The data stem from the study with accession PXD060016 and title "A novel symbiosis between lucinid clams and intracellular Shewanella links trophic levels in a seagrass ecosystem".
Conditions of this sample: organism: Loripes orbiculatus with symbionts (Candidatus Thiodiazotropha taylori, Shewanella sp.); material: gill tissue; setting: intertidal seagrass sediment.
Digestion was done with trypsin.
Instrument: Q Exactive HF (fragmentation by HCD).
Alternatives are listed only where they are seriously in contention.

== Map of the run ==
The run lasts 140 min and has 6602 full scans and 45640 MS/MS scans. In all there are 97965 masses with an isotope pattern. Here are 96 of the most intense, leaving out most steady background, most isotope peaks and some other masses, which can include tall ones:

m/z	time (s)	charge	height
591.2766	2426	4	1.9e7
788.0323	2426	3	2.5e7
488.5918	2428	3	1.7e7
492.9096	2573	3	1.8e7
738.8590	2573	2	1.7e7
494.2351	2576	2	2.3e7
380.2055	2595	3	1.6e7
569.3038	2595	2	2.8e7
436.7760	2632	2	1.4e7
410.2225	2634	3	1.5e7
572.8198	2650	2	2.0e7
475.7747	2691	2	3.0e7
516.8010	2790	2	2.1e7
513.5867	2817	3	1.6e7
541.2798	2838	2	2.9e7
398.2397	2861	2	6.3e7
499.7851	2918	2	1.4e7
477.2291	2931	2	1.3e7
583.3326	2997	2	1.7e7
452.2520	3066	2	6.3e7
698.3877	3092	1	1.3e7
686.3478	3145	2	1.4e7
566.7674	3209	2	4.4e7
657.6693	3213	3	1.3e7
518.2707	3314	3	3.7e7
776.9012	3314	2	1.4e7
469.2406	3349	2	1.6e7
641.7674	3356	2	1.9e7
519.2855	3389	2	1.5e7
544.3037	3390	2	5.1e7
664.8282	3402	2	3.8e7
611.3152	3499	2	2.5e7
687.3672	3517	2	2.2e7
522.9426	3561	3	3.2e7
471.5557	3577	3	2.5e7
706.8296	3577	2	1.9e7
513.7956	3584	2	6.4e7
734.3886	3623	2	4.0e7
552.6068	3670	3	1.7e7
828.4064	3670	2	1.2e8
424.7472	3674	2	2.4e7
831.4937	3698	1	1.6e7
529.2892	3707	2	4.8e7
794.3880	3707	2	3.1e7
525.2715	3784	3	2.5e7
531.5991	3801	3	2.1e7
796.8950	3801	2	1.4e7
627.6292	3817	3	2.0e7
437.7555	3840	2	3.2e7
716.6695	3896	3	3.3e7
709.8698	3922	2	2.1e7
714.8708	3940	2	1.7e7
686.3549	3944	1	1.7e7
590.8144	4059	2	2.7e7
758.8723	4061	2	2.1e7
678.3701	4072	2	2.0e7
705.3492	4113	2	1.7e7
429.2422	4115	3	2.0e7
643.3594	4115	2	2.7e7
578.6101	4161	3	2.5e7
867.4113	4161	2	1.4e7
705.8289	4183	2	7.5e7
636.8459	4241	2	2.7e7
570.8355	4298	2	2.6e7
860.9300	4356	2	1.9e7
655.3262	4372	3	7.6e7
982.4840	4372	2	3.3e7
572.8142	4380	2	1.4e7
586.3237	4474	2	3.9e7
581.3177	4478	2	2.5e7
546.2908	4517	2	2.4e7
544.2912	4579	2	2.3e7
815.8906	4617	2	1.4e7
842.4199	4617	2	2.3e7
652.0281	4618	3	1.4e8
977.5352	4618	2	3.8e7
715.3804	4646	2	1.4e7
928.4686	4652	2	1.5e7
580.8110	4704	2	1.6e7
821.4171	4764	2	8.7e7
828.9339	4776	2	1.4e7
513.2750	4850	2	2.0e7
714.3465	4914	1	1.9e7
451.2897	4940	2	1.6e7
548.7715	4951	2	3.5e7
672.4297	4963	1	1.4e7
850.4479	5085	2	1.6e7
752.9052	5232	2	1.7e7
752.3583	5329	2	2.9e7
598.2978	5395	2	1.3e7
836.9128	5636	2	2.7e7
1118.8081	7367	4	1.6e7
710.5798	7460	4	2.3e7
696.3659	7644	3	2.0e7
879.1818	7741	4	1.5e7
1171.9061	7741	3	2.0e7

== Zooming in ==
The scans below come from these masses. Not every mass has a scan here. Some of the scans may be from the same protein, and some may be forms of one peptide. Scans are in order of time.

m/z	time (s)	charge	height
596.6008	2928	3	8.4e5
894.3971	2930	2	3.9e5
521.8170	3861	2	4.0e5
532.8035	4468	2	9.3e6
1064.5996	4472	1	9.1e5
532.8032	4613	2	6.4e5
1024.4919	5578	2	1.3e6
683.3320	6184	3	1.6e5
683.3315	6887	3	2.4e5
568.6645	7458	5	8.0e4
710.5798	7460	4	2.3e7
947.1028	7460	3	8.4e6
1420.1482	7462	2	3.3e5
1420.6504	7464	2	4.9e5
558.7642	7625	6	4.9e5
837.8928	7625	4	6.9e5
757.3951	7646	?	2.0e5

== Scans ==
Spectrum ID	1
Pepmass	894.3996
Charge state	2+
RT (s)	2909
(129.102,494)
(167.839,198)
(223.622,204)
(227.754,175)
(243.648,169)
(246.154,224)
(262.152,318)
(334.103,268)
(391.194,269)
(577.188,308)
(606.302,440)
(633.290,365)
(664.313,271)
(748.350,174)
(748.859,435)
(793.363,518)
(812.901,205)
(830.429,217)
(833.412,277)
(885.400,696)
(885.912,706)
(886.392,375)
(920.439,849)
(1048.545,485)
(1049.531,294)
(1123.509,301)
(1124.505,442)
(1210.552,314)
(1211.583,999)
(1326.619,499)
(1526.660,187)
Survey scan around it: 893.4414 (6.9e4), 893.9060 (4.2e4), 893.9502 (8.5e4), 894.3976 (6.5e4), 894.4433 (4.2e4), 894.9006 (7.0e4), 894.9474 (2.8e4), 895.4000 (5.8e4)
Peak identities: y2 +SR 262.152; y3 +E 391.194; y6 +GNA 633.290; y8 +SL 833.412; y9 +S 920.439; y10 +K 1048.545; y11 +Y 1211.583; y11 2+ 606.302; y12 +D 1326.619; y14 2+ +MQ 793.363; b3 +SDM 334.103; b5 +QD 577.188; b14 1526.660; p-H2O 2+ 885.400
Interpretation: SDMQDYKSSLGNAESR - 0.99
Protein: Ribulose bisphosphate carboxylase small subunit (cbbS, A0A9E4N538, Candidatus Thiodiazotropha)

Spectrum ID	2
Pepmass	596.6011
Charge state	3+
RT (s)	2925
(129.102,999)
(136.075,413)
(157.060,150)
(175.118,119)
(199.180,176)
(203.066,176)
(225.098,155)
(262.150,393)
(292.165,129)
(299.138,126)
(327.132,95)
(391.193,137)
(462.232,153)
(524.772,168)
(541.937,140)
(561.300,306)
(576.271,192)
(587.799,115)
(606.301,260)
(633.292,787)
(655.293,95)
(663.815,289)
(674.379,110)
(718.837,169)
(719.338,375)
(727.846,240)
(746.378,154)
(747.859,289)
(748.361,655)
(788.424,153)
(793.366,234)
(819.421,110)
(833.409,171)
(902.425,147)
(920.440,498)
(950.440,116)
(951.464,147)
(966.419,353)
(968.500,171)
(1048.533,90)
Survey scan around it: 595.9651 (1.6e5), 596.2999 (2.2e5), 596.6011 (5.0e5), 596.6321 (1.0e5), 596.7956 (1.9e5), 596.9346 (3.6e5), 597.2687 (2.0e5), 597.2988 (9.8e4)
Same neutral mass as scan 1, in a different charge state and at about the same time. Recurring here: scan 1's y2, y3, y6, y8, y9, y10, y11 2+ and y14 2+.
Peak identities: y1 +R 175.118; y2 +S 262.150; y3 +E 391.193; y4 +A 462.232; y5 +N 576.271; y6 +G 633.292; y7 +L 746.378; y8 +S 833.409; y9 +S 920.440; y10 +K 1048.533; y10 2+ 524.772; y11 2+ +Y 606.301; y12 2+ +D 663.815; y13 2+ +Q 727.846; y14 2+ +M 793.366; b2 +SD 203.066; y9-H2O 902.425; y13-H2O 2+ 718.837; y13-NH3 2+ 719.338; int. YK 292.165; immonium Y 136.075
Interpretation: SDMQDYKSSLGNAESR - 0.99
Protein: Ribulose bisphosphate carboxylase small subunit (cbbS, A0A9E4N538, Candidatus Thiodiazotropha)

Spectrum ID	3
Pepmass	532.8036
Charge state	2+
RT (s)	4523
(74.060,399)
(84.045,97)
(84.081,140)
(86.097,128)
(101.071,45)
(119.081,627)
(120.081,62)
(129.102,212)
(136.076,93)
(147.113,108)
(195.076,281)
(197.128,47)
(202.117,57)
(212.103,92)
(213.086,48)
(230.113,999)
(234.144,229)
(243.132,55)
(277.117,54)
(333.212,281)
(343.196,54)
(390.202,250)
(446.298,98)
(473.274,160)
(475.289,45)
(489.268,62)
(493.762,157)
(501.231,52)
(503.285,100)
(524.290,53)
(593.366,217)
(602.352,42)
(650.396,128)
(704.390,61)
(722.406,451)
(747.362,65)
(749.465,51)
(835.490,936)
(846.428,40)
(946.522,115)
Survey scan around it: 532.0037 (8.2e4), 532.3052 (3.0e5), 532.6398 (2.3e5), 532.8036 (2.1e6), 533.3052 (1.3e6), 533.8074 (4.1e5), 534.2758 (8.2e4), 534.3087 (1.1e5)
Peak identities: y1 +K 147.113; y2 +S 234.144; y3 +V 333.212; y4 +I 446.298; y5 +F 593.366; y6 +E 722.406; y7 +I 835.490; b2 +TQ 230.113; b3 +I 343.196; y1-H2O 129.102; y6-H2O 704.390; y8-NH3 946.522; y8-H2O 2+ 473.274; b2-H2O 212.103; b2-NH3 213.086; a1 74.060; a2 202.117; p-NH3 2+ 524.290; int. IE 243.132; int. EF 277.117; int. IEF 390.202; int. EFIV 489.268; int. IEFI 503.285; immonium E-H2O 84.045; immonium K-NH3 84.081; immonium L/I 86.097; immonium Q 101.071; immonium F 120.081
Interpretation: TQIEFIVSK - 0.99
Protein: Ribulose bisphosphate carboxylase small subunit (cbbS, A0A9E4N538, Candidatus Thiodiazotropha)

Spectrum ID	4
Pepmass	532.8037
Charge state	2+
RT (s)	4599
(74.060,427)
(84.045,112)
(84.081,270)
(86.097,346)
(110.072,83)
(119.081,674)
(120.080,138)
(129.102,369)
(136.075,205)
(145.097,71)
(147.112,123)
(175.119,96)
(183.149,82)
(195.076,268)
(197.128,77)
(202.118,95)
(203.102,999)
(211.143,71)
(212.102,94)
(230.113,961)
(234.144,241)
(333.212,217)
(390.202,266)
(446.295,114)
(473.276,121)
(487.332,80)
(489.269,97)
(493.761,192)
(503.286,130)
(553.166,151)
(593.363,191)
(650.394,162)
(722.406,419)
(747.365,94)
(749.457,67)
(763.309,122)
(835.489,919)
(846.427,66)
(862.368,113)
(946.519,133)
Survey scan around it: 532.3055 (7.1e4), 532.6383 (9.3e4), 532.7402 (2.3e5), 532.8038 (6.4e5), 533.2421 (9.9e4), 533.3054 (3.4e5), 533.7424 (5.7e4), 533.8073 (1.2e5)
Same precursor as scan 3. The peaks in common include that scan's b2, y1, y2, y3, y4, y5, y6 and y7.
Peak identities: y1 +K 147.112; y2 +S 234.144; y3 +V 333.212; y4 +I 446.295; y5 +F 593.363; y6 +E 722.406; y7 +I 835.489; b2 +TQ 230.113; y1-H2O 129.102; y8-NH3 946.519; y8-H2O 2+ 473.276; b2-H2O 212.102; a1 74.060; a2 202.118; int. IEF 390.202; int. EFIV 489.269; int. IEFI 503.286; immonium E-H2O 84.045; immonium K-NH3 84.081; immonium L/I 86.097; immonium F 120.080
Interpretation: TQIEFIVSK - 0.99
Protein: Ribulose bisphosphate carboxylase small subunit (cbbS, A0A9E4N538, Candidatus Thiodiazotropha)

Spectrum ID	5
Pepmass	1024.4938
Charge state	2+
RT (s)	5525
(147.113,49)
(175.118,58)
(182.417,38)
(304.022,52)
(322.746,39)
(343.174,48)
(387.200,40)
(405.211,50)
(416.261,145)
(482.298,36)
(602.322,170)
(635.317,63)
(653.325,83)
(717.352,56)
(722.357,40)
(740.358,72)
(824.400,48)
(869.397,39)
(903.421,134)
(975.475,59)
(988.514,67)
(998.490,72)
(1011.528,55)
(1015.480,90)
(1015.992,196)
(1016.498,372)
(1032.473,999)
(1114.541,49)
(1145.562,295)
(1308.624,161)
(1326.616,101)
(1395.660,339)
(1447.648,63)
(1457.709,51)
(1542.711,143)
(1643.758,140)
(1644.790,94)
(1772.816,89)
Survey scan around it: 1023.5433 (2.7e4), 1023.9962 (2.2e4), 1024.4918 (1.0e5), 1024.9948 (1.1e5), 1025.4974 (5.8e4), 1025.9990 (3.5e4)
Peak identities: y1 +R 175.118; y3 +QI 416.261; y5 +AD 602.322; y6 +D 717.352; y9 +PSM 1032.473; y10 +L 1145.562; y11 +Y 1308.624; y12 +S 1395.660; y13 +F 1542.711; y14 +T 1643.758; y15 +E 1772.816; b3 +KFE 405.211; b5 +TF 653.325; b6 +S 740.358; b7 +Y 903.421; b8 +L 1016.498; b3-H2O 387.200; b5-H2O 635.317; b6-H2O 722.357; b8-H2O 998.490; a8 988.514; p-H2O 2+ 1015.480; p-NH3 2+ 1015.992
Interpretation: KFETFSYLPSMDADQIR - 0.99
Protein: Ribulose bisphosphate carboxylase small subunit (cbbS, A0A9E4N538, Candidatus Thiodiazotropha)

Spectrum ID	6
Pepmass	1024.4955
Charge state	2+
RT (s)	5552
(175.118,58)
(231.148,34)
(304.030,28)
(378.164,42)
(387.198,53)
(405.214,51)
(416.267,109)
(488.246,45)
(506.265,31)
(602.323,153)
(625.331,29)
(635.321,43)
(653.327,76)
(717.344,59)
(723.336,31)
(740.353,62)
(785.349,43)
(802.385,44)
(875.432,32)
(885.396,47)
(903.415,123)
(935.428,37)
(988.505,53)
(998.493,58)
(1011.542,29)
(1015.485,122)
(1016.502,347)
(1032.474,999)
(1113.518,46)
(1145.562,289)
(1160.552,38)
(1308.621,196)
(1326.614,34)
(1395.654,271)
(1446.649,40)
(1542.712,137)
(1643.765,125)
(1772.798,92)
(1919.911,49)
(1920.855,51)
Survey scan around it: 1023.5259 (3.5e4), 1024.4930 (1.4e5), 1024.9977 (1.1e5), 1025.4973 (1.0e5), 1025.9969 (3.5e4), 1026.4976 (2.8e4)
The same precursor as scan 5 and at about the same time. Shared peaks include that scan's y6, y9, y10, y11, y12, y13, y14 and y15.
Peak identities: y1 +R 175.118; y3 +QI 416.267; y5 +AD 602.323; y6 +D 717.344; y8 +SM 935.428; y9 +P 1032.474; y10 +L 1145.562; y11 +Y 1308.621; y12 +S 1395.654; y13 +F 1542.712; y14 +T 1643.765; y15 +E 1772.798; y16 +F 1919.911; b3 +KFE 405.214; b4 +T 506.265; b5 +F 653.327; b6 +S 740.353; b7 +Y 903.415; b8 +L 1016.502; b12 1446.649; b3-H2O 387.198; b4-H2O 488.246; b5-H2O 635.321; b6-NH3 723.336; b8-H2O 998.493; a5 625.331; a7 875.432; a8 988.505; p-H2O 2+ 1015.485; int. FET 378.164
Interpretation: KFETFSYLPSMDADQIR - 0.99
Protein: Ribulose bisphosphate carboxylase small subunit (cbbS, A0A9E4N538, Candidatus Thiodiazotropha)

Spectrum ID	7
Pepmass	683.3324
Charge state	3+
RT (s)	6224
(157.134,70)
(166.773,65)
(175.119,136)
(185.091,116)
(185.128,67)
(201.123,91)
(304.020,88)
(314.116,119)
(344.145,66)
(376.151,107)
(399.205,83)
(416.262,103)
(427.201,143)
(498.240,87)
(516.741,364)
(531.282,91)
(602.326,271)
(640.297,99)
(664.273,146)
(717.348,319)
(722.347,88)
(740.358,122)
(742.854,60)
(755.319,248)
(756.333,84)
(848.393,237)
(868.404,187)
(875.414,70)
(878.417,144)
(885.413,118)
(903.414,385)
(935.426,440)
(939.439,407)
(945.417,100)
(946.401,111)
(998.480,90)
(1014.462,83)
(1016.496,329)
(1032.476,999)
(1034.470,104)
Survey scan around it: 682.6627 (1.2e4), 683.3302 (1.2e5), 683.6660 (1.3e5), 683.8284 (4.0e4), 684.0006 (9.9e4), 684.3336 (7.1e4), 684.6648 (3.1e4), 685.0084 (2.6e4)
Same neutral mass as scan 6, at another charge, but 11 min later. Recurring here: scan 6's b7, b8, y1, y3, y5, y6, y8 and y9.
Peak identities: y1 +R 175.119; y3 +QI 416.262; y4 +D 531.282; y5 +A 602.326; y6 +D 717.348; y7 +M 848.393; y8 +S 935.426; y9 +P 1032.476; y9 2+ 516.741; b6 740.358; b7 +Y 903.414; b8 +L 1016.496; y9-H2O 1014.462; b6-H2O 722.347; b7-H2O 885.413; b8-H2O 998.480; int. PS 185.091
Interpretation: KFETFSYLPSMDADQIR - 0.99
Protein: Ribulose bisphosphate carboxylase small subunit (cbbS, A0A9E4N538, Candidatus Thiodiazotropha)

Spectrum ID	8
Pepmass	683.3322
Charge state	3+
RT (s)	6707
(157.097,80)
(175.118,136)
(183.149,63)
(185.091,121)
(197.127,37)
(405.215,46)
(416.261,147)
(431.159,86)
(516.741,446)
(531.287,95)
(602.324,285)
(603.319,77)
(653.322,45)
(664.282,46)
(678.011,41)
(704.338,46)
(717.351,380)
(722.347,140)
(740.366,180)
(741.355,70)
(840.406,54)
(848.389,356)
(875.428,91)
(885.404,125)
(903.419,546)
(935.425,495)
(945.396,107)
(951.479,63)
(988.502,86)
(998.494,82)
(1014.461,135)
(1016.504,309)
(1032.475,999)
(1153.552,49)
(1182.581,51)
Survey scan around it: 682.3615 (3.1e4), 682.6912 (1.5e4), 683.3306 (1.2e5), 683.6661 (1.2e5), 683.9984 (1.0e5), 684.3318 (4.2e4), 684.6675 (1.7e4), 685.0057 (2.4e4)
Same precursor as scan 7, but 8 min later. Shared peaks include scan 7's y3, y4, y5, y6, y7, y8, y9 and y9 2+.
Peak identities: y1 +R 175.118; y3 +QI 416.261; y4 +D 531.287; y5 +A 602.324; y6 +D 717.351; y7 +M 848.389; y8 +S 935.425; y9 +P 1032.475; y9 2+ 516.741; b3 +KFE 405.215; b5 +TF 653.322; b6 +S 740.366; b7 +Y 903.419; b8 +L 1016.504; y9-H2O 1014.461; b6-H2O 722.347; b7-H2O 885.404; b8-H2O 998.494; b10-H2O 1182.581; a7 875.428; int. PS-CO 157.097; int. PS 185.091; int. PSMD 431.159
Interpretation: KFETFSYLPSMDADQIR - 0.99
Protein: Ribulose bisphosphate carboxylase small subunit (cbbS, A0A9E4N538, Candidatus Thiodiazotropha)

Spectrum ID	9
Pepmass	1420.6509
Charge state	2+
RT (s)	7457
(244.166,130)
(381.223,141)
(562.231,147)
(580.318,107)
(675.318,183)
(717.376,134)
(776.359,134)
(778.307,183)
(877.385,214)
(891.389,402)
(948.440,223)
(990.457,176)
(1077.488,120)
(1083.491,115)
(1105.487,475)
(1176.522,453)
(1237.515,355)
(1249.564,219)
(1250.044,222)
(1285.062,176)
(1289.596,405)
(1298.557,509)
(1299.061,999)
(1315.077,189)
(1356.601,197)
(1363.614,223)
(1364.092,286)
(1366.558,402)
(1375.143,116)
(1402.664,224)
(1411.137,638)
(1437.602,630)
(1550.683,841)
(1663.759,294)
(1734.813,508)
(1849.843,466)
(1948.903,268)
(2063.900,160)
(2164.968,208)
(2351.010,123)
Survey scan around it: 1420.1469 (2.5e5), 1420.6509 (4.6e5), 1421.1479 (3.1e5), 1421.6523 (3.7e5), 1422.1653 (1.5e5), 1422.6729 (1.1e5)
Peak identities: y2 +PK 244.166; y3 +H 381.223; y5 +QA 580.318; y6 +H 717.376; y8 +AC[+57.0215] 948.440; y9 +E 1077.488; y10 +C[+57.0215] 1237.515; y11 +E 1366.558; y12 +A 1437.602; y13 +L 1550.683; y14 +I 1663.759; y15 +A 1734.813; y16 +D 1849.843; y17 +V 1948.903; y18 +D 2063.900; y19 +T 2164.968; y21 +GE 2351.010; y22 2+ +F 1249.564; y23 2+ +M 1315.077; y24 2+ +P 1363.614; b6 675.318; b7 +T 776.359; b8 +D 891.389; b9 +V 990.457; b10 +D 1105.487; b11 +A 1176.522; b12 +I 1289.596; b23 2+ 1298.557; p-H2O 2+ 1411.137; int. PMFGE 562.231; b23 2+ 13C 1299.061
Interpretation: LPMFGETDVDAILAEC[+57.0215]EAC[+57.0215]HQAHPK with an M+1 precursor - 0.99
Protein: Ribulose bisphosphate carboxylase small subunit (cbbS, A0A9E4N538, Candidatus Thiodiazotropha)

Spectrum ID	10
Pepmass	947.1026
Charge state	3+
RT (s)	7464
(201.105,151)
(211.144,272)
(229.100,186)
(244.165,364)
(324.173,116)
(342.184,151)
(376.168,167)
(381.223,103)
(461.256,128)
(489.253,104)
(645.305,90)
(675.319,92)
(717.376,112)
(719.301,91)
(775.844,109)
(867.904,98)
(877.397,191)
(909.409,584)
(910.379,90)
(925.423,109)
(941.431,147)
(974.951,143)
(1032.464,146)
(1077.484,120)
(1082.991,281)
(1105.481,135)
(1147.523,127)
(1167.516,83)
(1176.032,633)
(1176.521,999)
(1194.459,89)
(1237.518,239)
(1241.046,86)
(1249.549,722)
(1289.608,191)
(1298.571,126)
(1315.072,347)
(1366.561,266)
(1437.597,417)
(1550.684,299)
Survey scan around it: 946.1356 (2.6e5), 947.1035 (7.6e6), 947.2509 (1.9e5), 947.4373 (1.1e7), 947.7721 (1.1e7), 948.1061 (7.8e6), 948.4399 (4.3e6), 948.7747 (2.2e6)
Peak identities: y2 +PK 244.165; y3 +H 381.223; y6 +HQA 717.376; y9 +EAC[+57.0215] 1077.484; y10 +C[+57.0215] 1237.518; y11 +E 1366.561; y12 +A 1437.597; y12 2+ 719.301; y13 +L 1550.684; y13 2+ 775.844; y15 2+ +AI 867.904; y16 2+ +D 925.423; y17 2+ +V 974.951; y18 2+ +D 1032.464; y19 2+ +T 1082.991; y21 2+ +GE 1176.032; y22 2+ +F 1249.549; y23 2+ +M 1315.072; y24 3+ +P 909.409; b2 +LP 211.144; b3 +M 342.184; b4 +F 489.253; b6 +GE 675.319; b10 1105.481; b11 +A 1176.521; b12 +I 1289.608; b23 2+ 1298.571; y21-NH3 2+ 1167.516; y22-NH3 2+ 1241.046; b3-H2O 324.173; a4 461.256; p-NH3 3+ 941.431; int. PM-CO 201.105; int. PM 229.100; int. PMF 376.168
Interpretation: LPMFGETDVDAILAEC[+57.0215]EAC[+57.0215]HQAHPK - 0.99
Protein: Ribulose bisphosphate carboxylase small subunit (cbbS, A0A9E4N538, Candidatus Thiodiazotropha)

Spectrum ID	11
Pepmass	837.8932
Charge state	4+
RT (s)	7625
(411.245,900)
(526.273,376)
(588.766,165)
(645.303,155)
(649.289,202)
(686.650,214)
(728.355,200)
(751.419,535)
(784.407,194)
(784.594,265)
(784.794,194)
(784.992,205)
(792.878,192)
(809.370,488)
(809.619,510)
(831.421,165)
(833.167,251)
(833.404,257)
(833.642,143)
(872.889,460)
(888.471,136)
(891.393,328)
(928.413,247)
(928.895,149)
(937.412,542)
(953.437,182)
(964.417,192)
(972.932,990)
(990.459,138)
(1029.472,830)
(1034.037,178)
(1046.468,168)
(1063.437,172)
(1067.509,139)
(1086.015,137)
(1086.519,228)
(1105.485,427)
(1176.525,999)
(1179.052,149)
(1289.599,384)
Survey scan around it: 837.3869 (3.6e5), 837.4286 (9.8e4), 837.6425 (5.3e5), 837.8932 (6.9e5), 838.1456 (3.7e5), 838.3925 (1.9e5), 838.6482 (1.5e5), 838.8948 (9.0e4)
Peak identities: y3 +HVR 411.245; y4 +N[+0.9840] 526.273; y6 +PK 751.419; y7 +H 888.471; y12 2+ 728.355; y13 2+ +E 792.878; y14 2+ +C[+57.0215] 872.889; y15 2+ +E 937.412; y16 2+ +A 972.932; y17 2+ +L 1029.472; y17 3+ 686.650; y18 2+ +I 1086.015; y20 2+ +DA 1179.052; y25 3+ 953.437; b8 891.393; b9 +V 990.459; b10 +D 1105.485; b11 +A 1176.525; b12 +I 1289.599; y15-H2O 2+ 928.413; y15-NH3 2+ 928.895; y16-NH3 2+ 964.417; y18 2+ 13C 1086.519
Interpretation: LPMFGETDVDAILAEC[+57.0215]EAC[+57.0215]HQAHPKN[+0.9840]HVR with an M+2 precursor - 0.65; alternatively something unlisted - 0.35
Protein: Ribulose bisphosphate carboxylase small subunit (cbbS, A0A9E4N538, Candidatus Thiodiazotropha), if the peptide is right

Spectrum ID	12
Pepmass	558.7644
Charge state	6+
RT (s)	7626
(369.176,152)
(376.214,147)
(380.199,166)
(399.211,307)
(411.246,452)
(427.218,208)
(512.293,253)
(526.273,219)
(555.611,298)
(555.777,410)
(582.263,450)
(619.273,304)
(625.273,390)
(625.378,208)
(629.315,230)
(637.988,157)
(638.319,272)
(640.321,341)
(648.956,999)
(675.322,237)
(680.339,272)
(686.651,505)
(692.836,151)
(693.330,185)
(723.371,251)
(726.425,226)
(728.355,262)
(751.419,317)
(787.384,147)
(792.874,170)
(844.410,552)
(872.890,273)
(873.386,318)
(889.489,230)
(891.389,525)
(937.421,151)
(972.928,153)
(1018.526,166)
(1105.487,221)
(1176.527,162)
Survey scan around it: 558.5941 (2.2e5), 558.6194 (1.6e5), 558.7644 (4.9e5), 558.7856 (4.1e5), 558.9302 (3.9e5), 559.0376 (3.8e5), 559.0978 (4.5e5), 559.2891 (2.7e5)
Peak identities: y3 +HVR 411.246; y4 +N[+0.9840] 526.273; y6 +PK 751.419; y6 2+ 376.214; y11 2+ 692.836; y12 2+ +A 728.355; y13 2+ +E 792.874; y14 2+ +C[+57.0215] 872.890; y14 3+ 582.263; y15 3+ +E 625.273; y16 2+ +A 972.928; y16 3+ 648.956; y17 3+ +L 686.651; b6 675.322; b8 +TD 891.389; b10 +VD 1105.487; b11 +A 1176.527; b8-H2O 873.386
Interpretation: LPMFGETDVDAILAEC[+57.0215]EAC[+57.0215]HQAHPKN[+0.9840]HVR with an M+1 precursor - 0.45; alternatively something unlisted - 0.55
Protein: Ribulose bisphosphate carboxylase small subunit (cbbS, A0A9E4N538, Candidatus Thiodiazotropha), if the peptide is right

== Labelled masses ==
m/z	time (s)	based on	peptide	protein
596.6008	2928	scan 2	SDMQDYKSSLGNAESR	cbbS
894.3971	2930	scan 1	SDMQDYKSSLGNAESR	cbbS
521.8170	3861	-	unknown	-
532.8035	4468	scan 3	TQIEFIVSK	cbbS
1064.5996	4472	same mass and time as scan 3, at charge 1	TQIEFIVSK	cbbS
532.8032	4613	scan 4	TQIEFIVSK	cbbS
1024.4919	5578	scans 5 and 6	KFETFSYLPSMDADQIR	cbbS
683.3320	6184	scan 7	KFETFSYLPSMDADQIR	cbbS
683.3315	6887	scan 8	KFETFSYLPSMDADQIR	cbbS
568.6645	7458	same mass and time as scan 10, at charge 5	LPMFGETDVDAILAEC[+57.0215]EAC[+57.0215]HQAHPK	cbbS
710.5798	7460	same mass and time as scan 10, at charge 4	LPMFGETDVDAILAEC[+57.0215]EAC[+57.0215]HQAHPK	cbbS
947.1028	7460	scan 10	LPMFGETDVDAILAEC[+57.0215]EAC[+57.0215]HQAHPK	cbbS
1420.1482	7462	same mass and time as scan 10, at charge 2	LPMFGETDVDAILAEC[+57.0215]EAC[+57.0215]HQAHPK	cbbS
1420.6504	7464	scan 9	LPMFGETDVDAILAEC[+57.0215]EAC[+57.0215]HQAHPK with an M+1 precursor	cbbS
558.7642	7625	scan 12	LPMFGETDVDAILAEC[+57.0215]EAC[+57.0215]HQAHPKN[+0.9840]HVR with an M+1 precursor (only a guess)	cbbS, if the peptide is right
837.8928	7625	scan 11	LPMFGETDVDAILAEC[+57.0215]EAC[+57.0215]HQAHPKN[+0.9840]HVR with an M+2 precursor (uncertain)	cbbS, if the peptide is right
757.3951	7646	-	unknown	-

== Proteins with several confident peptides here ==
- Scans 1, 2, 3, 4, 5, 6, 7, 8, 9 and 10: 4 peptides of Ribulose bisphosphate carboxylase small subunit (cbbS, A0A9E4N538, Candidatus Thiodiazotropha). These scans cover residues 2-43 and 67-91 of its 118 residues. Scans 11 and 12 may belong here too.